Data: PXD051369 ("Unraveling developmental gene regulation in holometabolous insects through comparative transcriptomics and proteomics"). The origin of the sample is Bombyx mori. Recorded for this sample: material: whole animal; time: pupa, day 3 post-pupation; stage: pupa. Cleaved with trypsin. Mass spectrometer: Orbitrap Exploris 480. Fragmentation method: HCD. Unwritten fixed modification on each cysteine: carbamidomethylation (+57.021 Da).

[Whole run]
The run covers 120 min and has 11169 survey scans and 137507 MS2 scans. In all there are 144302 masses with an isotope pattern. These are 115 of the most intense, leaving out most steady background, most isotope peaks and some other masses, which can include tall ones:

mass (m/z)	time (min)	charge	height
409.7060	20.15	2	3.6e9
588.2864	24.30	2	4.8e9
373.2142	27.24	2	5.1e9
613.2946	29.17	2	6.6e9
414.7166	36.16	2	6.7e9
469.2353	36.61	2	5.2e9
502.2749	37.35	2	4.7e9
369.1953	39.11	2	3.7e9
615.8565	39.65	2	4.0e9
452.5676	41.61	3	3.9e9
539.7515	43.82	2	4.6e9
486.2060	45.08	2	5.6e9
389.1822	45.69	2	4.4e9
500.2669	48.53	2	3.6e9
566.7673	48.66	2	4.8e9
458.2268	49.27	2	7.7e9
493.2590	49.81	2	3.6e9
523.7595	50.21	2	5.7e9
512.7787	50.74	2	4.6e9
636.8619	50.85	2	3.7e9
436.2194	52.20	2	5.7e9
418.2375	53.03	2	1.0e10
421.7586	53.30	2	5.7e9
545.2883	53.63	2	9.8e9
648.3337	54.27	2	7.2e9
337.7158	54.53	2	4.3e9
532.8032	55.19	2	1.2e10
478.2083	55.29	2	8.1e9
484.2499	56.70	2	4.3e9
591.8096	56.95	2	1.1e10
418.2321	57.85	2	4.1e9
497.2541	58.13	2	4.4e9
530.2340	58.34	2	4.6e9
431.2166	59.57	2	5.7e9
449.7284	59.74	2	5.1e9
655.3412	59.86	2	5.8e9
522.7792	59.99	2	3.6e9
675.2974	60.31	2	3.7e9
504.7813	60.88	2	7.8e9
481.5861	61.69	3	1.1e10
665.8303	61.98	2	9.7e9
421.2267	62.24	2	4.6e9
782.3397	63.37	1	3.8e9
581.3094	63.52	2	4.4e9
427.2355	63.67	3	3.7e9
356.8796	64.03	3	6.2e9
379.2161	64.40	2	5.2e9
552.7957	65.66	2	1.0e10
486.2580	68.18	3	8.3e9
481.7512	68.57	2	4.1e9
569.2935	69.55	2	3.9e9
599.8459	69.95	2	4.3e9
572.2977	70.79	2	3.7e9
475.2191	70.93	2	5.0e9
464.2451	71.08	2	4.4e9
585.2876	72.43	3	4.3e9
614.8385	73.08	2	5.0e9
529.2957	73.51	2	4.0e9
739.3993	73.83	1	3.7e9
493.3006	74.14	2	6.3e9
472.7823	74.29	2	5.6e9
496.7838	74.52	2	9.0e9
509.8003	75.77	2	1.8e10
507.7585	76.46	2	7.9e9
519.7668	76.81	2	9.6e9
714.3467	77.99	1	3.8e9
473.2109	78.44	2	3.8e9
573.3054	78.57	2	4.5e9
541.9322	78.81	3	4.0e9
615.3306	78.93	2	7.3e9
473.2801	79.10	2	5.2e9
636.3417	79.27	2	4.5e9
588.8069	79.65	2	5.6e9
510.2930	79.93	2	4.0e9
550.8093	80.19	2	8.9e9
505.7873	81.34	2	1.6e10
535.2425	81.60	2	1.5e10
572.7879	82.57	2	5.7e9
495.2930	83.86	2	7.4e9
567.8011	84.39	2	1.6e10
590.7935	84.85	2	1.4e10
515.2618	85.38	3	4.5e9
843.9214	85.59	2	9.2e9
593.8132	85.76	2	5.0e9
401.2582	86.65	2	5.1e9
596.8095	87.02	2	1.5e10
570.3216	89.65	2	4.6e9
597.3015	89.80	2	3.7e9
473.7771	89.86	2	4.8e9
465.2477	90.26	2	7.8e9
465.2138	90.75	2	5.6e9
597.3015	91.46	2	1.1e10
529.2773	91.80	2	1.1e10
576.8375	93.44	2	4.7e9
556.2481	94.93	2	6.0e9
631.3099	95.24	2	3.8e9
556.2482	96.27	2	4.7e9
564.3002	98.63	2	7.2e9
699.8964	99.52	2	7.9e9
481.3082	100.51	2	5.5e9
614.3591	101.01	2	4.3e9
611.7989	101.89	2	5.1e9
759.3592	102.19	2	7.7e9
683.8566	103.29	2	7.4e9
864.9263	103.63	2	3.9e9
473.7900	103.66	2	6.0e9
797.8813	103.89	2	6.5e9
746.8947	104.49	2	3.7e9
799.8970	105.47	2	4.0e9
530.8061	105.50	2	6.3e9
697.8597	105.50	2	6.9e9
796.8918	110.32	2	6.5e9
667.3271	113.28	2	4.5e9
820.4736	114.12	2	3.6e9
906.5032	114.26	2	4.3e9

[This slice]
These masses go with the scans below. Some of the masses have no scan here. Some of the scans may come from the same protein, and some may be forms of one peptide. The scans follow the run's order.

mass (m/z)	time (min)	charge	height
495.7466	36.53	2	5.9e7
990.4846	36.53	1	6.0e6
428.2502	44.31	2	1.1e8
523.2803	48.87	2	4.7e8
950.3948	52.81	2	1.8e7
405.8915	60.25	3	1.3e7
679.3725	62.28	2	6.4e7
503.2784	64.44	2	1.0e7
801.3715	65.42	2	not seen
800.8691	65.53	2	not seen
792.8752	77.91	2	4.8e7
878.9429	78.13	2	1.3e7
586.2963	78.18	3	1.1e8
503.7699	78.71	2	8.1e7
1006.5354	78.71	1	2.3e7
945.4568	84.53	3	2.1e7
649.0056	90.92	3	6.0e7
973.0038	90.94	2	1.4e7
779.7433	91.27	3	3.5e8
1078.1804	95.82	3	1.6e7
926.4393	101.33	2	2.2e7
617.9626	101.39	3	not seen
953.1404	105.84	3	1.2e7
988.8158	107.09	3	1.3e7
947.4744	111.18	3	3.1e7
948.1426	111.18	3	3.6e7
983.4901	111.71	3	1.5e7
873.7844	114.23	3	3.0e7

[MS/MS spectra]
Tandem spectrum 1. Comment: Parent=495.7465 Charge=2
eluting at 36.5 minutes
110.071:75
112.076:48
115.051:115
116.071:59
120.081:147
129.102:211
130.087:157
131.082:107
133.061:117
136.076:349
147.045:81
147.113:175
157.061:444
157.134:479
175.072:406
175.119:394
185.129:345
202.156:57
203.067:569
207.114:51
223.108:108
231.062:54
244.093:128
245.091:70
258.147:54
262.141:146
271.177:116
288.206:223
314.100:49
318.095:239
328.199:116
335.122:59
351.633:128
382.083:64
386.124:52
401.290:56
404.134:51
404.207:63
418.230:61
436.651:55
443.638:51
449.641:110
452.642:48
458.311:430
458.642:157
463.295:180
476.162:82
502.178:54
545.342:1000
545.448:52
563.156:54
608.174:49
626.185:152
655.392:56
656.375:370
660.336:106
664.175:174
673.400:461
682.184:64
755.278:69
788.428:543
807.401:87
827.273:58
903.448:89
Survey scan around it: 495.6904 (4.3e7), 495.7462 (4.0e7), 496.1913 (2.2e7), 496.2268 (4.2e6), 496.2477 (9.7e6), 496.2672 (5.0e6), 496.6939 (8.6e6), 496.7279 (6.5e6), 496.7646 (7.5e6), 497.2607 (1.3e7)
Labelled peaks: 175.119 -> y1 +R, 288.206 -> y2 +I, 401.290 -> y3 +I, 458.311 -> y4 +G, 545.342 -> y5 +S, 673.400 -> y6 +Q, 788.428 -> y7 +D, 903.448 -> y8 +D, 203.067 -> b2 +SD, 318.095 -> b3 +D, 271.177 -> y2-NH3, 655.392 -> y6-H2O, 656.375 -> y6-NH3, 328.199 -> y6-H2O²⁺, 175.072 -> a2, 231.062 -> int DD, 244.093 -> int DQ, 258.147 -> int SGI
ID: SDDQSGIIR (secure, 99%)

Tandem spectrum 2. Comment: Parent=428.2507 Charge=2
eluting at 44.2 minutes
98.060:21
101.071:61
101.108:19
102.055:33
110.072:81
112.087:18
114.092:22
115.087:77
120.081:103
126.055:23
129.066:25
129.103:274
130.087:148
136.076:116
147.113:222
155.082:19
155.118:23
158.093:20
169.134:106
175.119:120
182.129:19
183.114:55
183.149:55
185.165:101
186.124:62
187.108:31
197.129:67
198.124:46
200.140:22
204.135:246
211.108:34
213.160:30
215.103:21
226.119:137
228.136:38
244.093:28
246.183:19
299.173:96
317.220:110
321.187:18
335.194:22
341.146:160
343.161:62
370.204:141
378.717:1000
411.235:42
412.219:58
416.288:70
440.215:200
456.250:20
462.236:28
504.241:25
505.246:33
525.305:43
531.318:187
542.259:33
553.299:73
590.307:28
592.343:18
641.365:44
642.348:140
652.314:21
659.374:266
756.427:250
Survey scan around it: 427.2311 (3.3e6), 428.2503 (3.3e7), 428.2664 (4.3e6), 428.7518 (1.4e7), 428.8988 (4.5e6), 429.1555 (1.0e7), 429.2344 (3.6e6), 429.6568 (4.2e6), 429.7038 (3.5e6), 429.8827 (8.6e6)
Labelled peaks: 147.113 -> y1 +K, 204.135 -> y2 +G, 317.220 -> y3 +L, 416.288 -> y4 +V, 531.318 -> y5 +D, 659.374 -> y6 +Q, 756.427 -> y7 +P, 378.717 -> y7²⁺, 197.129 -> b2 +VP, 440.215 -> b4 +QD, 129.103 -> y1-H2O, 130.087 -> y1-NH3, 186.124 -> y2-H2O, 187.108 -> y2-NH3, 641.365 -> y6-H2O, 642.348 -> y6-NH3, 321.187 -> y6-H2O²⁺, 370.204 -> y7-NH3²⁺, 169.134 -> a2, 412.219 -> a4, 185.165 -> int VL-CO, 198.124 -> int PQ-CO, 213.160 -> int VL, 215.103 -> int DV, 226.119 -> int PQ, 244.093 -> int QD, 341.146 -> int PQD, 343.161 -> int QDV, 553.299 -> int PQDVL, 101.071 -> imm Q, 101.108 -> imm K
ID: VPQDVLGK (secure, 99%)

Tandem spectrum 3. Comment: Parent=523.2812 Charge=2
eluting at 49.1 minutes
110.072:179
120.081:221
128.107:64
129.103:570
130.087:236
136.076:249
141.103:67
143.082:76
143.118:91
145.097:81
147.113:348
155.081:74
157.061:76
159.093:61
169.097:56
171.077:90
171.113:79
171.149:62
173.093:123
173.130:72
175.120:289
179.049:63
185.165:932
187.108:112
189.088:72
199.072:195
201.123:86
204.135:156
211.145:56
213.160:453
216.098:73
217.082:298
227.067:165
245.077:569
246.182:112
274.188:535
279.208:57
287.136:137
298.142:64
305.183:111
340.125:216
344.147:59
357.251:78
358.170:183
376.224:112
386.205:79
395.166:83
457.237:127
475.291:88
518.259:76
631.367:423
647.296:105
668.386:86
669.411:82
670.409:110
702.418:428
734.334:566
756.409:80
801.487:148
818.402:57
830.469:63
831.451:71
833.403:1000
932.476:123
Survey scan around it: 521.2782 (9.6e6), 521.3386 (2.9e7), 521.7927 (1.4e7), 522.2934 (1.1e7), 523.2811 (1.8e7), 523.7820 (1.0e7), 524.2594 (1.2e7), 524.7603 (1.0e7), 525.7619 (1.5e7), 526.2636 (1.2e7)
Labelled peaks: 175.120 -> y1 +R, 274.188 -> y2 +V, 518.259 -> y4 +ED, 647.296 -> y5 +E, 734.334 -> y6 +S, 833.403 -> y7 +V, 932.476 -> y8 +V, 213.160 -> b2 +LV, 185.165 -> a2, 344.147 -> int EDV
ID: LVVSEEDVR (secure, 99%)

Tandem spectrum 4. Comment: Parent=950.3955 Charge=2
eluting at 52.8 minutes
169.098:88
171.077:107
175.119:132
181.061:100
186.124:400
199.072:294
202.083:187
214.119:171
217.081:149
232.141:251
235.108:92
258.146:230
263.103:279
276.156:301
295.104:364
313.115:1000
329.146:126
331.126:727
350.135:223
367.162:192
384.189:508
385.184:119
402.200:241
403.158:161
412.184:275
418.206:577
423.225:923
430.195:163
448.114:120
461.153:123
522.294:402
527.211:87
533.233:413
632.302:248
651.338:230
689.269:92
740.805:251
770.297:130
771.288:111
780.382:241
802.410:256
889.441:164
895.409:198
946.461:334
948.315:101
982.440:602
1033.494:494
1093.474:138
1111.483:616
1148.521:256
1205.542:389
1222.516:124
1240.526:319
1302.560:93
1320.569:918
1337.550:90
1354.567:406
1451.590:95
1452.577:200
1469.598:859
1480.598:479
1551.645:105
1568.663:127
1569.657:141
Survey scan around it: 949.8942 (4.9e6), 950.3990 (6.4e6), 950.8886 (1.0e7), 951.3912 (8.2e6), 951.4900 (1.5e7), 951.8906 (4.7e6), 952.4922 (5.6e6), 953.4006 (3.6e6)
Labelled peaks: 175.119 -> y1 +R, 232.141 -> y2 +G, 418.206 -> y4 +GE, 533.233 -> y5 +D, 632.302 -> y6 +V, 802.410 -> y8 +GL, 889.441 -> y9 +S, 946.461 -> y10 +G, 1033.494 -> y11 +S, 1148.521 -> y12 +D, 1205.542 -> y13 +G, 263.103 -> b2 +FD, 350.135 -> b3 +S, 1302.560 -> y14-NH3, 235.108 -> a2, 202.083 -> int GSG, 258.146 -> int SGL
ID: FDSACNGDSGSGLVDGEGR (secure, 99%)
Looks chimeric with: ESNVDNEESDEEVFEK [z=2] - 217.081 -> b2, 276.156 -> y2, 331.126 -> b3, 423.225 -> y3, 430.195 -> b4, 522.294 -> y4, 651.338 -> y5, 780.382 -> y6, 895.409 -> y7, 982.440 -> y8, 1111.483 -> y9, 1240.526 -> y10, 1354.567 -> y11, 1469.598 -> y12, 1568.663 -> y13

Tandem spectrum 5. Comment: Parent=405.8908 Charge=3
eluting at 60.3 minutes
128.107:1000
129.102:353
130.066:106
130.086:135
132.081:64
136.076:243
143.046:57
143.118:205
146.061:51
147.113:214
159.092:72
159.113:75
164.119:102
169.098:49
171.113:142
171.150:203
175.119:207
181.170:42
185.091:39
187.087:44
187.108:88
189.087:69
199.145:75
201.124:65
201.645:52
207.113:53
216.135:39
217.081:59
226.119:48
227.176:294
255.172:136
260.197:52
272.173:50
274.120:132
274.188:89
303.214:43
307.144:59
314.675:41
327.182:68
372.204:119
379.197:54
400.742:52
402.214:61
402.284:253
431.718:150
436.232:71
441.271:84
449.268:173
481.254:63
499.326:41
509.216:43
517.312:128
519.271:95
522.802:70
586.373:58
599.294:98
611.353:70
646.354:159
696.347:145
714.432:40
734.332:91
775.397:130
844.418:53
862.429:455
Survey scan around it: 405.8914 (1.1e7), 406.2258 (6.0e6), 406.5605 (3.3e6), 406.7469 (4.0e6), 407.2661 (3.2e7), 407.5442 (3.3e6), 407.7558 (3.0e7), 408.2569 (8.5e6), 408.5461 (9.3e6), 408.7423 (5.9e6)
Labelled peaks: 147.113 -> y1 +K, 303.214 -> y2 +R, 402.284 -> y3 +V, 201.645 -> y3²⁺, 517.312 -> y4 +D, 646.354 -> y5 +E, 775.397 -> y6 +E, 862.429 -> y7 +S, 431.718 -> y7²⁺, 481.254 -> y8²⁺ +V, 255.172 -> b2 +(ac)-LV, 441.271 -> b4 +VS, 129.102 -> y1-H2O, 130.086 -> y1-NH3, 314.675 -> y5-H2O²⁺, 379.197 -> y6-H2O²⁺, 844.418 -> y7-H2O, 128.107 -> a1, 227.176 -> a2, 159.113 -> int VS-CO, 169.098 -> int VS-H2O, 171.150 -> int VV-CO, 187.108 -> int VS, 189.087 -> int SE-CO, 199.145 -> int VV, 217.081 -> int SE
ID: (ac)-LVVSEEDVRK (probable, 85%); or other (outside chance, 15%)

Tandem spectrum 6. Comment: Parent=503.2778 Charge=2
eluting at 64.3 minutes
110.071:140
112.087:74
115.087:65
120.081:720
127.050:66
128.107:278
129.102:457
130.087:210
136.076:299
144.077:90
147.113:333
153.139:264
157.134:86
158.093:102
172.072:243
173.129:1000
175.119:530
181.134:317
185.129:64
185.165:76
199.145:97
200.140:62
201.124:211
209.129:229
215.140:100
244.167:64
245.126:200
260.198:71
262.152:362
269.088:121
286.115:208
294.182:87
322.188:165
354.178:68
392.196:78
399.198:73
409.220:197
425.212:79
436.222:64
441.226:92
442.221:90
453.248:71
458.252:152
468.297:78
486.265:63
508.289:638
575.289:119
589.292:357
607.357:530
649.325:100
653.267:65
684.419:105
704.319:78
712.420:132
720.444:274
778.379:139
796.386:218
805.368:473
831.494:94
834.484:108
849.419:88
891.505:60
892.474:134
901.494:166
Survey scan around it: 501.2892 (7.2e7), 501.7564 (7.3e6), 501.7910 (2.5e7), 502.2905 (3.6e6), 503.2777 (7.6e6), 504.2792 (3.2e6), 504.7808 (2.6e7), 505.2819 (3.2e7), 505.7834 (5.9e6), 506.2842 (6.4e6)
Labelled peaks: 175.119 -> y1 +R, 262.152 -> y2 +S, 409.220 -> y3 +F, 508.289 -> y4 +V, 607.357 -> y5 +V, 720.444 -> y6 +L, 834.484 -> y7 +N, 891.505 -> y8 +G, 172.072 -> b2 +NG, 286.115 -> b3 +N, 399.198 -> b4 +L, 158.093 -> y1-NH3, 245.126 -> y2-NH3, 392.196 -> y3-NH3, 269.088 -> b3-NH3, 144.077 -> a2, 112.087 -> imm R-NH3, 120.081 -> imm F
ID: NGNLVVFSR (secure, 99%)

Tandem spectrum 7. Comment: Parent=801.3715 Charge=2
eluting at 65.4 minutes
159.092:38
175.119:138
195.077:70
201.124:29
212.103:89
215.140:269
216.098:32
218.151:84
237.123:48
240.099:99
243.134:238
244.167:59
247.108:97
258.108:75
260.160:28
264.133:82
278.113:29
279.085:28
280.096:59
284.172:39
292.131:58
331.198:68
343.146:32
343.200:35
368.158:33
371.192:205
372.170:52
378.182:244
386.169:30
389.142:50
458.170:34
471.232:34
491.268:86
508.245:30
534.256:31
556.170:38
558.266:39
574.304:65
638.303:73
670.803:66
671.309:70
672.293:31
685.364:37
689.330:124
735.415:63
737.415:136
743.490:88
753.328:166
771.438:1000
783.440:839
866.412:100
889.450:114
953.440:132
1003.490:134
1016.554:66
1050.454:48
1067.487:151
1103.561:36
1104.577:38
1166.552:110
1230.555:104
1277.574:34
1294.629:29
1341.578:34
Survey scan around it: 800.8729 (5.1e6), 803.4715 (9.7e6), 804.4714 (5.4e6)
Labelled peaks: 218.151 -> y2 +AK, 378.182 -> y3 +C, 491.268 -> y4 +I, 638.303 -> y5 +M(ox), 753.328 -> y6 +D, 866.412 -> y7 +L, 953.440 -> y8 +S, 1067.487 -> y9 +N, 1230.555 -> y10 +Y, 243.134 -> b2 +LE, 371.192 -> b3 +Q, 534.256 -> b4 +Y, 201.124 -> y2-NH3, 574.304 -> y5-CH4SO, 689.330 -> y6-CH4SO, 368.158 -> y6-H2O²⁺, 889.450 -> y8-CH4SO, 1003.490 -> y9-CH4SO, 1050.454 -> y9-NH3, 1166.552 -> y10-CH4SO, 1341.578 -> y11-NH3, 670.803 -> y11-H2O²⁺, 215.140 -> a2, 343.200 -> a3, 671.309 -> y11-H2O²⁺ M+1
ID: LEQYNSLDM(ox)ICAK via the M+1 peak (secure, 99%)

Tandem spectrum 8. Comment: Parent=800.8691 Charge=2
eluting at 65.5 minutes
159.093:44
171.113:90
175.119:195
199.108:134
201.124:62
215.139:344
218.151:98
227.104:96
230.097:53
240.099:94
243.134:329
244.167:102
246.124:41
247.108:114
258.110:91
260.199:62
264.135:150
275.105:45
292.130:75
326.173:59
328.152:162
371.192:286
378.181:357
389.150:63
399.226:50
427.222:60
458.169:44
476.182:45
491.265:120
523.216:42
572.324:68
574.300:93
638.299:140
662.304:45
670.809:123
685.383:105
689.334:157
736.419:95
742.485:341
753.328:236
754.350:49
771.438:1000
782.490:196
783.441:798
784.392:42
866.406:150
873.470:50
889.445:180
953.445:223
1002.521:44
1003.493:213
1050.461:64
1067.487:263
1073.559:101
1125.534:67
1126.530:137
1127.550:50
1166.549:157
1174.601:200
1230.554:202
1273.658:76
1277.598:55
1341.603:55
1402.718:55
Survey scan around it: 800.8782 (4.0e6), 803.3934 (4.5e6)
Labelled peaks: 218.151 -> y2 +AK, 378.181 -> y3 +C, 491.265 -> y4 +I, 638.299 -> y5 +M(ox), 753.328 -> y6 +D, 866.406 -> y7 +L, 953.445 -> y8 +S, 1067.487 -> y9 +N, 1230.554 -> y10 +Y, 243.134 -> b2 +LE, 371.192 -> b3 +Q, 201.124 -> y2-NH3, 574.300 -> y5-CH4SO, 689.334 -> y6-CH4SO, 889.445 -> y8-CH4SO, 1003.493 -> y9-CH4SO, 1050.461 -> y9-NH3, 1166.549 -> y10-CH4SO, 670.809 -> y11-H2O²⁺, 215.139 -> a2
ID: LEQYNSLDM(ox)ICAK (secure, 99%)

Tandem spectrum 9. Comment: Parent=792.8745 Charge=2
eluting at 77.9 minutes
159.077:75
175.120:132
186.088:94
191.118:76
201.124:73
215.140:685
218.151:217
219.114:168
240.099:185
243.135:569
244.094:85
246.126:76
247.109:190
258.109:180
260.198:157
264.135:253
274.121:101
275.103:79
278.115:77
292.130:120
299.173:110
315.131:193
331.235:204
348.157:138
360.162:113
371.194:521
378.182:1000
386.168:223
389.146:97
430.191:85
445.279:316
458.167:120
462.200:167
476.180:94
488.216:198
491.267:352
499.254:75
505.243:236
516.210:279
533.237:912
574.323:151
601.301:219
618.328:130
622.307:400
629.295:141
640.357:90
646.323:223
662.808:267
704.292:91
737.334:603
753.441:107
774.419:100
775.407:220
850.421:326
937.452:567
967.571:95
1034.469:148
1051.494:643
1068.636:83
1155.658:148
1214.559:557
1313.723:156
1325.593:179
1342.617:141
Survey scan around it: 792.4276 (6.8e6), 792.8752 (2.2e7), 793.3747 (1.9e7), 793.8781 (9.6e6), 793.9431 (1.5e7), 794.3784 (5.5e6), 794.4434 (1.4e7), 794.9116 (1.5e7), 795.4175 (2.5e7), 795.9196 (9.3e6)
Relative to scan 8, this peptide measures about 15.99 Da lighter. The peaks in common include scan 8's b2, b3, y2, y3 and y4. Moved by the same mass: scan 8's y5 to 622.307, y6 to 737.334, y7 to 850.421, y8 to 937.452, y9 to 1051.494.
Labelled peaks: 218.151 -> y2 +AK, 378.182 -> y3 +C, 491.267 -> y4 +I, 622.307 -> y5 +M, 737.334 -> y6 +D, 850.421 -> y7 +L, 937.452 -> y8 +S, 1051.494 -> y9 +N, 1214.559 -> y10 +Y, 1342.617 -> y11 +Q, 243.135 -> b2 +LE, 371.194 -> b3 +Q, 201.124 -> y2-NH3, 360.162 -> y6-H2O²⁺, 1034.469 -> y9-NH3, 1325.593 -> y11-NH3, 662.808 -> y11-H2O²⁺, 215.140 -> a2, 240.099 -> int EQ-H2O, 246.126 -> int IC-CO, 258.109 -> int EQ, 264.135 -> int QY-CO, 274.121 -> int IC, 278.115 -> int YN, 292.130 -> int QY
ID: LEQYNSLDMICAK (secure, 99%)

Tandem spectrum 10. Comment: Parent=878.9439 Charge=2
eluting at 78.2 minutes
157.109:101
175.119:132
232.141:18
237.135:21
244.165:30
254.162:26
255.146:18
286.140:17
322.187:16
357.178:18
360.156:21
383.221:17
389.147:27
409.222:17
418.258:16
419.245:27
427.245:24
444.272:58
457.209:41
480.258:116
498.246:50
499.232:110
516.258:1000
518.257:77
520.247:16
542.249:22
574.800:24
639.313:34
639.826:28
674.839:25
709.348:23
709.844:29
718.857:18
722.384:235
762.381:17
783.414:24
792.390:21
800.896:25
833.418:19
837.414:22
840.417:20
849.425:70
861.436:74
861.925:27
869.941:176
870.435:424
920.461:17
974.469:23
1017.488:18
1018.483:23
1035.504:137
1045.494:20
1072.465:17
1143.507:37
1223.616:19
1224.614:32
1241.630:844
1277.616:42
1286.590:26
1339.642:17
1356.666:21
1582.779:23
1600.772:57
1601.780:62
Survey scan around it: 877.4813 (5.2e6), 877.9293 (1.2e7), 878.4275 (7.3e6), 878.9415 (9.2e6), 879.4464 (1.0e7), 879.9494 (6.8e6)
Labelled peaks: 175.119 -> y1 +R, 322.187 -> y2 +F, 409.222 -> y3 +S, 480.258 -> y4 +A, 722.384 -> y6 +LE, 837.414 -> y7 +D, 974.469 -> y8 +H, 1045.494 -> y9 +A, 1241.630 -> y11 +PV, 1356.666 -> y12 +D, 1600.772 -> y14 +PF, 800.896 -> y14²⁺, 254.162 -> b2 +RP, 516.258 -> b4 +FD, 783.414 -> b7 +PVA, 920.461 -> b8 +H, 1035.504 -> b9 +D, 518.257 -> b9²⁺, 574.800 -> b10²⁺ +L, 1277.616 -> b11 +E, 639.313 -> b11²⁺, 674.839 -> b12²⁺ +A, 1582.779 -> b14 +SF, 157.109 -> y1-H2O, 1223.616 -> y11-H2O, 1224.614 -> y11-NH3, 1339.642 -> y12-NH3, 792.390 -> y14-NH3²⁺, 237.135 -> b2-NH3, 383.221 -> b3-H2O, 498.246 -> b4-H2O, 499.232 -> b4-NH3, 1017.488 -> b9-H2O, 1018.483 -> b9-NH3, 709.348 -> b13-H2O²⁺, 709.844 -> b13-NH3²⁺, 869.941 -> prec-H2O²⁺, 870.435 -> prec-NH3²⁺, 360.156 -> int PFD, 457.209 -> int PFDP, 1601.780 -> y14 M+1
ID: RPFDPVAHDLEASFR (secure, 99%)

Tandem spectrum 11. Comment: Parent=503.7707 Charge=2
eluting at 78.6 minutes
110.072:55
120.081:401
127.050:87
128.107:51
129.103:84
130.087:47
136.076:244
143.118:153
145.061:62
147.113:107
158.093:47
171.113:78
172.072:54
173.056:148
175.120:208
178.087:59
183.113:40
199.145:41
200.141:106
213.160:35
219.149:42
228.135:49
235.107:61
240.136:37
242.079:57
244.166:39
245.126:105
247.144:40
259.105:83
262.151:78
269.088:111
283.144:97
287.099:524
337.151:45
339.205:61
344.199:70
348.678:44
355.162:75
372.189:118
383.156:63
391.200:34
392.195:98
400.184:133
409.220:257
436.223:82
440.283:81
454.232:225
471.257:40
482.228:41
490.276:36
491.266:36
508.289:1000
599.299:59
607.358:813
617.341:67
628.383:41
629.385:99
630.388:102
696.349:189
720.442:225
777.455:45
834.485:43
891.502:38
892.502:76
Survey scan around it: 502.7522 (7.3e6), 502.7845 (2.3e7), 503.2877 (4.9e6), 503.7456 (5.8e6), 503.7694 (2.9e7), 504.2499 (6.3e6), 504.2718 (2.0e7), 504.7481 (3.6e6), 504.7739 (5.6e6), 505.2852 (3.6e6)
Relative to scan 6, this peptide measures about 0.99 Da heavier. The peaks in common include that scan's y1, y2, y3, y4, y5, y6, y7 and y8. Moved by the same mass: that scan's b2 to 173.056, b3 to 287.099, b4 to 400.184.
Labelled peaks: 175.120 -> y1 +R, 262.151 -> y2 +S, 409.220 -> y3 +F, 508.289 -> y4 +V, 607.358 -> y5 +V, 720.442 -> y6 +L, 834.485 -> y7 +N, 891.502 -> y8 +G, 173.056 -> b2 +N(deam)G, 287.099 -> b3 +N, 400.184 -> b4 +L, 158.093 -> y1-NH3, 245.126 -> y2-NH3, 392.195 -> y3-NH3, 490.276 -> y4-H2O, 491.266 -> y4-NH3, 269.088 -> b3-H2O, 383.156 -> b4-NH3, 482.228 -> b5-NH3, 145.061 -> a2, 259.105 -> a3, 372.189 -> a4, 172.072 -> int GN, 199.145 -> int VV, 200.141 -> int NL-CO, 213.160 -> int LV, 219.149 -> int VF-CO, 228.135 -> int NL, 235.107 -> int FS, 247.144 -> int VF, 120.081 -> imm F
ID: N(deam)GNLVVFSR (secure, 98%)

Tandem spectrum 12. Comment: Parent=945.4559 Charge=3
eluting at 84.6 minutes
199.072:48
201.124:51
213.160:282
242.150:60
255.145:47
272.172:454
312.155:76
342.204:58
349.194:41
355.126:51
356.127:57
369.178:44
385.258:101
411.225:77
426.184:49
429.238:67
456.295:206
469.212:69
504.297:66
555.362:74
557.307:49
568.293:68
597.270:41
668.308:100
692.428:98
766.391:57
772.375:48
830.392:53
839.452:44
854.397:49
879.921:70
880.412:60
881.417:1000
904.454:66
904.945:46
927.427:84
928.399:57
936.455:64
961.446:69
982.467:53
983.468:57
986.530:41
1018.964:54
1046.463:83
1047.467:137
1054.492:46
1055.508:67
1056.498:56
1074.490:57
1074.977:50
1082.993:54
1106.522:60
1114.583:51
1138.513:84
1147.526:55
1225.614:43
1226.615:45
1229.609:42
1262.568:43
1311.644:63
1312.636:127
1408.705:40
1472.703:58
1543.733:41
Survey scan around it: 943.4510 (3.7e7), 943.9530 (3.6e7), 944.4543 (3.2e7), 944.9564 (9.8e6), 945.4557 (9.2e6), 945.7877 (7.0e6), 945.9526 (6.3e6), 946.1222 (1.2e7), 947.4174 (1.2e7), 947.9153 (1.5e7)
Labelled peaks: 272.172 -> y2 +PR, 385.258 -> y3 +I, 456.295 -> y4 +A, 555.362 -> y5 +V, 692.428 -> y6 +H, 839.452 -> y7 +M(ox), 986.530 -> y8 +F, 1114.583 -> y9 +Q, 1229.609 -> y10 +D, 1472.703 -> y12 +DQ, 1543.733 -> y13 +A, 772.375 -> y13²⁺, 879.921 -> y15²⁺ +SQ, 961.446 -> y16²⁺ +Y, 1018.964 -> y17²⁺ +D, 1082.993 -> y18²⁺ +Q, 213.160 -> b2 +LV, 342.204 -> b3 +E, 429.238 -> b4 +S, 255.145 -> y2-NH3, 1408.705 -> y12-CH4SO, 1074.490 -> y18-NH3²⁺, 1138.513 -> y19-NH3²⁺, 411.225 -> b4-H2O
ID: LVESLQQDYSQADQDQFM(ox)HVAIPR (secure, 99%)

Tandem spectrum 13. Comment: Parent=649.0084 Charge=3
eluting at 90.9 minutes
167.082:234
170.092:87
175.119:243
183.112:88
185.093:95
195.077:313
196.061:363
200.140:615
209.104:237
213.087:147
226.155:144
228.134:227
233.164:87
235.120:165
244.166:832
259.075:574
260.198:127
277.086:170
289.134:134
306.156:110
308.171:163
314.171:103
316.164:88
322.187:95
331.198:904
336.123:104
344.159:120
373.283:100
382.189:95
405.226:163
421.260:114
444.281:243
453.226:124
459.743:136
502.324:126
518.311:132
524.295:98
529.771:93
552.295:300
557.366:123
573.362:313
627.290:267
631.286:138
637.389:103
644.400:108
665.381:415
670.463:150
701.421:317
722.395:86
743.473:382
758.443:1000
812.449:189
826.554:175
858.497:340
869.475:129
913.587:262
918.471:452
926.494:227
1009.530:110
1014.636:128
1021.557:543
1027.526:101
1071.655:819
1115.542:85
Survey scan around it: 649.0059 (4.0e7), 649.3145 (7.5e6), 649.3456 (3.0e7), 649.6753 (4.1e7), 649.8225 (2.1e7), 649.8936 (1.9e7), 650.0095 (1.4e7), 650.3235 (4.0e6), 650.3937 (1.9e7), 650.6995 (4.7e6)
Labelled peaks: 244.166 -> y2 +PK, 331.198 -> y3 +S, 444.281 -> y4 +I, 557.366 -> y5 +I, 644.400 -> y6 +S, 701.421 -> y7 +G, 758.443 -> y8 +G, 918.471 -> y9 +C, 459.743 -> y9²⁺, 382.189 -> b3 +FPH, 453.226 -> b4 +A, 552.295 -> b5 +V, 665.381 -> b6 +L, 812.449 -> b7 +F, 869.475 -> b8 +G, 926.494 -> b9 +G, 1027.526 -> b10 +T, 226.155 -> y2-H2O, 314.171 -> y3-NH3, 529.771 -> y11-H2O²⁺, 1115.542 -> y12-H2O, 1009.530 -> b10-H2O, 306.156 -> int PHA, 308.171 -> int HAV, 405.226 -> int PHAV, 421.260 -> int HAVL, 518.311 -> int PHAVL
ID: FPHAVLFGGTCGGSIISPK (secure, 99%)
Looks chimeric with: NIGTSGVALVIVR [z=2] - 175.119 -> y1, 228.134 -> b2, 670.463 -> y6, 826.554 -> y8, 913.587 -> y9, 1014.636 -> y10, 1071.655 -> y11

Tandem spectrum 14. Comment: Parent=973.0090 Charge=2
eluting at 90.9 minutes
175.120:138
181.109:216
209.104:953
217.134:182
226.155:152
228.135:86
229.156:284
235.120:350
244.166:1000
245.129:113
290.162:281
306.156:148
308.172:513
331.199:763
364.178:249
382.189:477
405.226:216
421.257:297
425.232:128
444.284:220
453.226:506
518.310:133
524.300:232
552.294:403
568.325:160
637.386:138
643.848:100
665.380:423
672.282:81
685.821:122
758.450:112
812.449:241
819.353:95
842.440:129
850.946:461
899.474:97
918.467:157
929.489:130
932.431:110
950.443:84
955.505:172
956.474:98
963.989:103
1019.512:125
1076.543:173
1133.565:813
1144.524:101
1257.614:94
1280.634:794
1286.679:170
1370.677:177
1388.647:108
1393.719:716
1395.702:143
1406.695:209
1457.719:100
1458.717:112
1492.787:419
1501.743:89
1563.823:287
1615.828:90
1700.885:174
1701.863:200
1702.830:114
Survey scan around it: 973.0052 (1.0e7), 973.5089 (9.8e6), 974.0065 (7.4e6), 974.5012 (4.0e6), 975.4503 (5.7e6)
Same neutral mass as scan 13, at another charge and at about the same time. The peaks in common include scan 13's b5, b6, b7, y2, y3, y4, y8 and y9.
Labelled peaks: 244.166 -> y2 +PK, 331.199 -> y3 +S, 444.284 -> y4 +I, 758.450 -> y8, 918.467 -> y9 +C, 1076.543 -> y11 +GT, 1133.565 -> y12 +G, 1280.634 -> y13 +F, 1393.719 -> y14 +L, 1492.787 -> y15 +V, 1563.823 -> y16 +A, 1700.885 -> y17 +H, 850.946 -> y17²⁺, 899.474 -> y18²⁺ +P, 245.129 -> b2 +FP, 382.189 -> b3 +H, 453.226 -> b4 +A, 552.294 -> b5 +V, 665.380 -> b6 +L, 812.449 -> b7 +F, 1388.647 -> b14, 1501.743 -> b15 +I, 226.155 -> y2-H2O, 842.440 -> y17-NH3²⁺, 364.178 -> b3-H2O, 685.821 -> b14-H2O²⁺, 217.134 -> a2, 425.232 -> a4, 524.300 -> a5, 637.386 -> a6, 181.109 -> int HA-CO, 209.104 -> int HA, 235.120 -> int PH, 306.156 -> int PHA, 308.172 -> int HAV, 405.226 -> int PHAV, 421.257 -> int HAVL, 518.310 -> int PHAVL
ID: FPHAVLFGGTCGGSIISPK (secure, 99%)

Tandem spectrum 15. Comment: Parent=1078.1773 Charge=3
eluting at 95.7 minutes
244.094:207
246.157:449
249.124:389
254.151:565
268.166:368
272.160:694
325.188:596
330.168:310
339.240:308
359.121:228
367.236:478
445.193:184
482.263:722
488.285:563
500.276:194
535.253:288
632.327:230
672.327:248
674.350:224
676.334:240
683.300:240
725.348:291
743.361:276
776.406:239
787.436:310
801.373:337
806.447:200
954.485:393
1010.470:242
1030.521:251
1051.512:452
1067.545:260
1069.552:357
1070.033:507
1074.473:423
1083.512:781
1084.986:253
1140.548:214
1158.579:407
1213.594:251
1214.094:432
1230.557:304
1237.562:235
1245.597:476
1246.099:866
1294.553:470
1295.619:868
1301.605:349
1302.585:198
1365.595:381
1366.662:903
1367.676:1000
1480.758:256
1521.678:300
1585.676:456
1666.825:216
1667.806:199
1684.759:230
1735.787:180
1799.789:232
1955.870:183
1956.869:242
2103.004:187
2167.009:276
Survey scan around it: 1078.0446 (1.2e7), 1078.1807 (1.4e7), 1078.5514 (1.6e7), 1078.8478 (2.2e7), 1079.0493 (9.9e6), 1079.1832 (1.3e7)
Labelled peaks: 672.327 -> y6, 801.373 -> y7 +E, 1074.473 -> y10 +GTD, 1294.553 -> y12 +GY, 1365.595 -> y13 +A, 683.300 -> y13²⁺, 1585.676 -> y15 +GY, 1684.759 -> y16 +V, 1799.789 -> y17 +D, 1955.870 -> y19 +GV, 1083.512 -> y21²⁺ +PI, 1245.597 -> y24²⁺ +PNL, 272.160 -> b3 +VAT, 500.276 -> b5 +LD, 743.361 -> b7 +DQ, 1067.545 -> b10 +PNL, 1010.470 -> y10-CH4SO, 1230.557 -> y12-CH4SO, 1521.678 -> y15-CH4SO, 1735.787 -> y17-CH4SO, 1051.512 -> y21-CH4SO²⁺, 1213.594 -> y24-CH4SO²⁺, 254.151 -> b3-H2O, 367.236 -> b4-H2O, 482.263 -> b5-H2O, 725.348 -> b7-H2O, 268.166 -> int PIG, 325.188 -> int PNL, 330.168 -> int TLD, 359.121 -> int DDQ, 445.193 -> int TLDD, 1214.094 -> y24-CH4SO²⁺ M+1, 1246.099 -> y24²⁺ M+1, 1956.869 -> y19 M+1
ID: VATLDDQPNLPIGVDVGYAGYGTDEHGGVM(ox)R (probable, 90%)
Looks chimeric with: TFLQDAIAHQQDIADLEAR [z=2] - 246.157 -> y2, 249.124 -> b2, 488.285 -> y4, 674.350 -> y6, 676.334 -> b6, 787.436 -> y7, 1030.521 -> y9, 1158.579 -> y10, 1667.806 -> b15

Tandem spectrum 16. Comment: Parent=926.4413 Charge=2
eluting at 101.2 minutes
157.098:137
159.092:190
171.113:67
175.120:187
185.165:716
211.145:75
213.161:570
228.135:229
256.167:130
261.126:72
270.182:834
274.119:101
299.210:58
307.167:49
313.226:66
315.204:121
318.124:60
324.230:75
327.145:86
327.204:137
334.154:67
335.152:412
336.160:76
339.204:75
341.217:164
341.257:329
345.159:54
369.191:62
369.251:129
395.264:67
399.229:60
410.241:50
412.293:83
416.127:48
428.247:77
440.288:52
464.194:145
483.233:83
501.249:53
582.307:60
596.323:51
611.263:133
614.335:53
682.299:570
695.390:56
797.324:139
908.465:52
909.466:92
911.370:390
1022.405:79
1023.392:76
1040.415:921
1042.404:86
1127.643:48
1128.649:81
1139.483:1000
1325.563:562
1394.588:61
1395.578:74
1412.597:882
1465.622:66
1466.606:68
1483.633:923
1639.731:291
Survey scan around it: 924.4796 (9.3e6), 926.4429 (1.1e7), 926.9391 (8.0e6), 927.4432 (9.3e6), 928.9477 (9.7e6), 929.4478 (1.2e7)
Labelled peaks: 175.120 -> y1 +R, 335.152 -> y2 +C, 464.194 -> y3 +E, 611.263 -> y4 +F, 682.299 -> y5 +A, 797.324 -> y6 +D, 911.370 -> y7 +N, 1040.415 -> y8 +E, 1139.483 -> y9 +V, 1325.563 -> y10 +W, 1412.597 -> y11 +S, 1483.633 -> y12 +A, 1639.731 -> y14 +GV, 213.161 -> b2 +LV, 270.182 -> b3 +G, 369.251 -> b4 +V, 440.288 -> b5 +A, 318.124 -> y2-NH3, 1022.405 -> y8-H2O, 1023.392 -> y8-NH3, 1394.588 -> y11-H2O, 1395.578 -> y11-NH3, 1465.622 -> y12-H2O, 1466.606 -> y12-NH3, 695.390 -> b7-H2O, 185.165 -> a2, 341.257 -> a4, 412.293 -> a5, 157.098 -> int VG, 171.113 -> int VA, 228.135 -> int GVA, 256.167 -> int VGV, 274.119 -> int SW, 327.145 -> int ASW-H2O, 327.204 -> int VGVA, 345.159 -> int ASW, 159.092 -> imm W
ID: LVGVASWVENDAFECR (secure, 99%)

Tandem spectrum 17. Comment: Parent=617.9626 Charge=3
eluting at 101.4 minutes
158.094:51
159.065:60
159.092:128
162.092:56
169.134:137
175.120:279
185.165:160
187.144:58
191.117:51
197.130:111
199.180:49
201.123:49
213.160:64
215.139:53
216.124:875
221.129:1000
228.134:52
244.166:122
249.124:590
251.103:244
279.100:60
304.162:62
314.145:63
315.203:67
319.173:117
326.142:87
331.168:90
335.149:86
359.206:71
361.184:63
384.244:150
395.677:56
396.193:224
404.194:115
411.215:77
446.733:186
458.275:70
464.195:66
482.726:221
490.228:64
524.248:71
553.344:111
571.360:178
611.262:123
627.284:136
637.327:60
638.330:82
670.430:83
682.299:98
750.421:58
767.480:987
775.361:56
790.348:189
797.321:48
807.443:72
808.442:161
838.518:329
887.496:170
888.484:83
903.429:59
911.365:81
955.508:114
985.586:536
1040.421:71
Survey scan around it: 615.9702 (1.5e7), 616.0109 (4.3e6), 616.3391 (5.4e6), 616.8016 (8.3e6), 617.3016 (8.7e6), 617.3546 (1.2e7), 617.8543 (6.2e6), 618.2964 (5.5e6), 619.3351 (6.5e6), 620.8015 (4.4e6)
The same neutral mass as scan 16, in a different charge state and at about the same time. Shared peaks include that scan's y1, y2, y3, y4, y5, y6, y7 and y8.
Labelled peaks: 175.120 -> y1 +R, 335.149 -> y2 +C, 464.195 -> y3 +E, 611.262 -> y4 +F, 682.299 -> y5 +A, 797.321 -> y6 +D, 911.365 -> y7 +N, 1040.421 -> y8 +E, 213.160 -> b2 +LV, 158.094 -> y1-NH3, 185.165 -> a2, 159.092 -> imm W
ID: LVGVASWVENDAFECR (probable, 90%)

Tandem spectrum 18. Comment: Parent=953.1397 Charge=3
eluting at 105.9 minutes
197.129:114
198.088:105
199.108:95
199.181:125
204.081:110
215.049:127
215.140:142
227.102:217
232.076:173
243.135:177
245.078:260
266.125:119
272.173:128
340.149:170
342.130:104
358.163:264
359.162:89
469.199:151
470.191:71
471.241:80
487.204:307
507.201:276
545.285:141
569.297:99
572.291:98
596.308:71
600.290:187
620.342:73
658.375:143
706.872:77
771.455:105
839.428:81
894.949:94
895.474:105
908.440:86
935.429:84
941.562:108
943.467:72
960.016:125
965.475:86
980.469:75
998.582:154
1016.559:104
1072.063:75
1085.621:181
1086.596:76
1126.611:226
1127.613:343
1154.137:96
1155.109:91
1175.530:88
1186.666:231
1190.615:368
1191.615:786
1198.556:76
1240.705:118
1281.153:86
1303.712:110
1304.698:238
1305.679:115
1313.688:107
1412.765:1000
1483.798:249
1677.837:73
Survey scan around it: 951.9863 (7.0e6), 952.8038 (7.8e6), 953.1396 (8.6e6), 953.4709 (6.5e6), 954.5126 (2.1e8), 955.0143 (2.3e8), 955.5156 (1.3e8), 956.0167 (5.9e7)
Labelled peaks: 272.173 -> y2 +PR, 545.285 -> y4 +CL, 658.375 -> y5 +I, 771.455 -> y6 +L, 941.562 -> y8 +GL, 998.582 -> y9 +G, 1085.621 -> y10 +S, 1186.666 -> y11 +T, 1412.765 -> y13 +PE, 1483.798 -> y14 +A, 960.016 -> y18²⁺, 1016.559 -> y19²⁺ +L, 1154.137 -> y21²⁺ +FQ, 232.076 -> b2 +AC, 894.949 -> y17-NH3²⁺, 1072.063 -> y20-NH3²⁺, 204.081 -> a2, 266.125 -> int GHA
ID: ACGNM(ox)FQLLQGHAPETSGGLLICLPR via the M+1 peak (probable, 95%)

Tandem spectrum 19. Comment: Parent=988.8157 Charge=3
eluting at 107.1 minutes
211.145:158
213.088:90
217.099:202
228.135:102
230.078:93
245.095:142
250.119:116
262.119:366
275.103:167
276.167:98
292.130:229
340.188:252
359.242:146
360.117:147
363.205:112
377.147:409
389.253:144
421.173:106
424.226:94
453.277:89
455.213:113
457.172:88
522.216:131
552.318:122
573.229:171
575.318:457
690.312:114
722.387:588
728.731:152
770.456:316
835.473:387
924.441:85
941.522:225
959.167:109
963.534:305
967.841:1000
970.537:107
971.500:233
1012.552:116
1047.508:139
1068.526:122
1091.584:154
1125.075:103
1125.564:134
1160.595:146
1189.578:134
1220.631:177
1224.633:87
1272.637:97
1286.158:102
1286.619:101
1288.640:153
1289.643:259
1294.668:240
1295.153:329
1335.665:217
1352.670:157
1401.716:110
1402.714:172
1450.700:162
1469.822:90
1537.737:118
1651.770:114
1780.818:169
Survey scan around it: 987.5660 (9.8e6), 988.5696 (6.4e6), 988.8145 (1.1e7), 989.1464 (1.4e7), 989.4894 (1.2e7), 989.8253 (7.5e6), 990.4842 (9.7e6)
Labelled peaks: 359.242 -> y3 +ALR, 770.456 -> y7, 941.522 -> y9 +GN, 1012.552 -> y10 +A, 1288.640 -> y12 +EM(ox), 1401.716 -> y13 +L, 1272.637 -> y25²⁺, 421.173 -> b3 +(ac)-SYQ, 522.216 -> b4 +T, 1224.633 -> y12-CH4SO, 275.103 -> b2-H2O, 690.312 -> b6-H2O, 1402.714 -> y13 M+1
ID: (ac)-SYQTSVAQDSLAAAQLEM(ox)AGNPNSIALR (probable, 90%)
Looks chimeric with: FNDPIEINLKENSNDEQQLFGELTR [z=3] - 262.119 -> b2, 276.167 -> y2, 377.147 -> b3, 389.253 -> y3, 575.318 -> y5, 722.387 -> y6, 835.473 -> y7, 963.534 -> y8, 1091.584 -> y9, 1220.631 -> y10, 1335.665 -> y11

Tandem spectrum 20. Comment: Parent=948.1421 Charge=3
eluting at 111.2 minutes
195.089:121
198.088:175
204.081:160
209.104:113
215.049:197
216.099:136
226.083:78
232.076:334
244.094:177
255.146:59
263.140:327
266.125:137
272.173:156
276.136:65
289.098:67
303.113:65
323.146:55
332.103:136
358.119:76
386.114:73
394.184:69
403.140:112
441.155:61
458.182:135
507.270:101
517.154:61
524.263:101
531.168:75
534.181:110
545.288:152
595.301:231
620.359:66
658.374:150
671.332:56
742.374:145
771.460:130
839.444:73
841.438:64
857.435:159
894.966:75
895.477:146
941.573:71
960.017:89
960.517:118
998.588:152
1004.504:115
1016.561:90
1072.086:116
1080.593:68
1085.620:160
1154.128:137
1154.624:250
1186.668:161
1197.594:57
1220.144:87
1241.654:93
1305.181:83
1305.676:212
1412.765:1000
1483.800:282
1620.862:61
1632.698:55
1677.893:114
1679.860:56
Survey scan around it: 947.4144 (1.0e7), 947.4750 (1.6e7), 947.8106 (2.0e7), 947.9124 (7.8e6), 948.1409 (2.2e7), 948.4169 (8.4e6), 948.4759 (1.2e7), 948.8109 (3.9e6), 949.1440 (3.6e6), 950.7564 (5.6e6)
Labelled peaks: 272.173 -> y2 +PR, 545.288 -> y4 +CL, 658.374 -> y5 +I, 771.460 -> y6 +L, 941.573 -> y8 +GL, 998.588 -> y9 +G, 1085.620 -> y10 +S, 1186.668 -> y11 +T, 1412.765 -> y13 +PE, 1483.800 -> y14 +A, 1620.862 -> y15 +H, 1677.893 -> y16 +G, 839.444 -> y16²⁺, 960.017 -> y18²⁺ +LQ, 1016.561 -> y19²⁺ +L, 1080.593 -> y20²⁺ +Q, 1154.128 -> y21²⁺ +F, 1305.181 -> y24²⁺ +GNM, 232.076 -> b2 +AC, 289.098 -> b3 +G, 403.140 -> b4 +N, 534.181 -> b5 +M, 255.146 -> y2-NH3, 894.966 -> y17-NH3²⁺, 1072.086 -> y20-NH3²⁺, 386.114 -> b4-NH3, 517.154 -> b5-NH3, 204.081 -> a2, 195.089 -> int GH, 209.104 -> int HA, 266.125 -> int GHA, 276.136 -> int FQ, 303.113 -> int GNM, 323.146 -> int QGH, 332.103 -> int CGN, 394.184 -> int QGHA, 960.517 -> y18²⁺ M+1, 1154.624 -> y21²⁺ M+1, 1305.676 -> y24²⁺ M+1
ID: ACGNMFQLLQGHAPETSGGLLICLPR via the M+2 peak (secure, 99%)

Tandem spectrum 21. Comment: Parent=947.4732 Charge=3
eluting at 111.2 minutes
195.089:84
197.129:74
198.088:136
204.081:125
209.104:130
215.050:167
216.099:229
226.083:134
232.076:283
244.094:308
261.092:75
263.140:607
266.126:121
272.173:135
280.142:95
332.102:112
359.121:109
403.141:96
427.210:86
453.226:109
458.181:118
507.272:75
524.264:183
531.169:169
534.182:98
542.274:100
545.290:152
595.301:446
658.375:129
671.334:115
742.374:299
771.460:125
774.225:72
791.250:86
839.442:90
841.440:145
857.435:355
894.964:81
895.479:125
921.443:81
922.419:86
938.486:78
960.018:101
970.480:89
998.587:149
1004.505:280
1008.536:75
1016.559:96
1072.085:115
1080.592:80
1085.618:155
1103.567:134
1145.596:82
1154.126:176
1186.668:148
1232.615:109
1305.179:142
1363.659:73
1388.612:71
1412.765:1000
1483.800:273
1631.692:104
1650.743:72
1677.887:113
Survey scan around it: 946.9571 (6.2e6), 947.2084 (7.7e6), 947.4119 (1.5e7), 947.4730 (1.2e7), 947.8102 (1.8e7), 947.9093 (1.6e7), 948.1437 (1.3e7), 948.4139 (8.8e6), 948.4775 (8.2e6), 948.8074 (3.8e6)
Labelled peaks: 272.173 -> y2 +PR, 545.290 -> y4 +CL, 658.375 -> y5 +I, 771.460 -> y6 +L, 998.587 -> y9 +GGL, 1085.618 -> y10 +S, 1186.668 -> y11 +T, 1412.765 -> y13 +PE, 1483.800 -> y14 +A, 1677.887 -> y16 +GH, 839.442 -> y16²⁺, 960.018 -> y18²⁺ +LQ, 1016.559 -> y19²⁺ +L, 1080.592 -> y20²⁺ +Q, 1154.126 -> y21²⁺ +F, 1305.179 -> y24²⁺ +GNM, 232.076 -> b2 +AC, 403.141 -> b4 +GN, 534.182 -> b5 +M, 894.964 -> y17-NH3²⁺, 1072.085 -> y20-NH3²⁺, 204.081 -> a2, 266.126 -> int GHA, 332.102 -> int CGN
ID: ACGNMFQLLQGHAPETSGGLLICLPR (secure, 99%)

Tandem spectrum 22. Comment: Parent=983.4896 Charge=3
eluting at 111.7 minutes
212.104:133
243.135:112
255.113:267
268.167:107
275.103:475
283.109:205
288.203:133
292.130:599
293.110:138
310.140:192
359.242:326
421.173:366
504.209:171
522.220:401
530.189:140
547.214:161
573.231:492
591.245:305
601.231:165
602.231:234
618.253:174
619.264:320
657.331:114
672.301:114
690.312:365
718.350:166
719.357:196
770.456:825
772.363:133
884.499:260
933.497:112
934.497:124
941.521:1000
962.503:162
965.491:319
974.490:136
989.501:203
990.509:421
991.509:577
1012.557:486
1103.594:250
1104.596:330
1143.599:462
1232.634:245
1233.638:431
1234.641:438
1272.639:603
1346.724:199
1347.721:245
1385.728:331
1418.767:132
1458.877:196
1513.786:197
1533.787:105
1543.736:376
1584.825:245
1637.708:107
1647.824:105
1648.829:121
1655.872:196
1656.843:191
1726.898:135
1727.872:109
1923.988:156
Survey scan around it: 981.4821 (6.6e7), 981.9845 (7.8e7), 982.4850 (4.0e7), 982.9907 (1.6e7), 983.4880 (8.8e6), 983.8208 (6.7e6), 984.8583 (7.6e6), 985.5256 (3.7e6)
Compared with scan 19, the neutral mass is about 15.98 Da lighter. The peaks in common include scan 19's b3, b4, y3, y7, y9 and y10. Shifted by that mass: scan 19's y12 to 1272.639, y13 to 1385.728.
Labelled peaks: 288.203 -> y2 +LR, 359.242 -> y3 +A, 770.456 -> y7, 884.499 -> y8 +N, 941.521 -> y9 +G, 1012.557 -> y10 +A, 1143.599 -> y11 +M, 1272.639 -> y12 +E, 1385.728 -> y13 +L, 1513.786 -> y14 +Q, 1584.825 -> y15 +A, 1655.872 -> y16 +A, 1726.898 -> y17 +A, 421.173 -> b3 +(ac)-SYQ, 522.220 -> b4 +T, 275.103 -> b2-H2O, 504.209 -> b4-H2O, 591.245 -> b5-H2O, 690.312 -> b6-H2O, 212.104 -> int NP, 243.135 -> int LE, 292.130 -> int YQ
ID: (ac)-SYQTSVAQDSLAAAQLEMAGNPNSIALR (secure, 99%)

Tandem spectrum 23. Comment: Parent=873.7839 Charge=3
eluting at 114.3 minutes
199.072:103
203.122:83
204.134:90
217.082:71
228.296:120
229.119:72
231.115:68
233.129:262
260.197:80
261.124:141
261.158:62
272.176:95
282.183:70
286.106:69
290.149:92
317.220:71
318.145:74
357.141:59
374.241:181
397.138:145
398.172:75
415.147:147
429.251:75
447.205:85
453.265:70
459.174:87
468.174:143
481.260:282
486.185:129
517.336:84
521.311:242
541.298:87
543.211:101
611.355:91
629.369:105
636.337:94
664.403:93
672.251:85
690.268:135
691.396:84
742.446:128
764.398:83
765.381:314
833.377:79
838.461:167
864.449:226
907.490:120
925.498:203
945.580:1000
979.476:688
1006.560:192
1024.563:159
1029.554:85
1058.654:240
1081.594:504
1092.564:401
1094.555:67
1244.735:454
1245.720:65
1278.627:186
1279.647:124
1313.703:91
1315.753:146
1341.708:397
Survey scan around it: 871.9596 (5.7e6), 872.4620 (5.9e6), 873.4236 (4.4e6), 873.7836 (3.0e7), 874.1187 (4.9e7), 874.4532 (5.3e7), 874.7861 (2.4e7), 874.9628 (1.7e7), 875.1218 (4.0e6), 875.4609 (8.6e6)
Labelled peaks: 260.197 -> y2 +LK, 374.241 -> y3 +N, 521.311 -> y4 +F, 261.158 -> y4²⁺, 636.337 -> y5 +D, 765.381 -> y6 +E, 864.449 -> y7 +V, 979.476 -> y8 +D, 1092.564 -> y9 +L, 1278.627 -> y10 +W, 231.115 -> b2 +MV, 481.260 -> b4 +IH, 691.396 -> b6 +PL, 838.461 -> b7 +F, 925.498 -> b8 +S, 1024.563 -> b9 +V, 1081.594 -> b10 +G, 541.298 -> b10²⁺, 1341.708 -> b12 +PY, 764.398 -> b13²⁺ +W, 907.490 -> b8-H2O, 1006.560 -> b9-H2O, 203.122 -> a2, 453.265 -> a4, 1313.703 -> a12, 229.119 -> int LD, 233.129 -> int PY-CO, 261.124 -> int PY, 318.145 -> int GPY, 447.205 -> int PYW, 459.174 -> int DVED
ID: MVIHPLFSVGPYWLDVEDFNLK (secure, 99%)

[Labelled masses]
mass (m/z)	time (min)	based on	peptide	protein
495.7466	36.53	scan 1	SDDQSGIIR	Scolexin (Q1HPY5)
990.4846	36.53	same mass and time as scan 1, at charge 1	SDDQSGIIR	Scolexin (Q1HPY5)
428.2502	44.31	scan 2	VPQDVLGK	sps1
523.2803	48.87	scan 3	LVVSEEDVR	sps1
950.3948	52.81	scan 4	FDSACNGDSGSGLVDGEGR	Scolexin (Q1HPY5)
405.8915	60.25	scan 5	(ac)-LVVSEEDVRK	sps1
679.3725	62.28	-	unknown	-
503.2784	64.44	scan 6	NGNLVVFSR	Scolexin (Q1HPY5)
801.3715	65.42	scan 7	LEQYNSLDM(ox)ICAK via the M+1 peak	Scolexin (Q1HPY5)
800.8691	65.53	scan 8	LEQYNSLDM(ox)ICAK	Scolexin (Q1HPY5)
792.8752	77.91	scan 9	LEQYNSLDMICAK	Scolexin (Q1HPY5)
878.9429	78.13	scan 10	RPFDPVAHDLEASFR	sps1
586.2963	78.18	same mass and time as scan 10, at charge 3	RPFDPVAHDLEASFR	sps1
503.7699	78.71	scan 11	N(deam)GNLVVFSR	Scolexin (Q1HPY5)
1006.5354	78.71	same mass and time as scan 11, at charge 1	N(deam)GNLVVFSR	Scolexin (Q1HPY5)
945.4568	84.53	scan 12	LVESLQQDYSQADQDQFM(ox)HVAIPR	sps1
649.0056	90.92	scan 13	FPHAVLFGGTCGGSIISPK	Scolexin (Q1HPY5)
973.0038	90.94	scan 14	FPHAVLFGGTCGGSIISPK	Scolexin (Q1HPY5)
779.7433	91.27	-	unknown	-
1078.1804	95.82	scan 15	VATLDDQPNLPIGVDVGYAGYGTDEHGGVM(ox)R	Scolexin (Q1HPY5)
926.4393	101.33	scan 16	LVGVASWVENDAFECR	Scolexin (Q1HPY5)
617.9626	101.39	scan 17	LVGVASWVENDAFECR	Scolexin (Q1HPY5)
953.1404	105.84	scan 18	ACGNM(ox)FQLLQGHAPETSGGLLICLPR via the M+1 peak	sps1
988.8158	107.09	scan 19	(ac)-SYQTSVAQDSLAAAQLEM(ox)AGNPNSIALR	sps1
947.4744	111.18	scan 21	ACGNMFQLLQGHAPETSGGLLICLPR	sps1
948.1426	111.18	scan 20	ACGNMFQLLQGHAPETSGGLLICLPR via the M+2 peak	sps1
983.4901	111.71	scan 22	(ac)-SYQTSVAQDSLAAAQLEMAGNPNSIALR	sps1
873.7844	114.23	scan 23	MVIHPLFSVGPYWLDVEDFNLK	Scolexin (Q1HPY5)

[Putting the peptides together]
- Scans 1, 4, 6, 7, 8, 9, 11, 13, 14, 15, 16, 17 and 23: 8 peptides of Scolexin (100101171, Q1HPY5). These scans cover residues 57-75, 99-107, 112-133, 159-189, 208-220 and 226-269 of its 283 residues.
- Scans 2, 3, 5, 10, 12, 18, 19, 20, 21 and 22: 7 peptides of Selenophosphate synthetase (sps1, Q3HR35). These scans cover residues 2-44, 58-89, 252-261 and 331-356 of its 402 residues.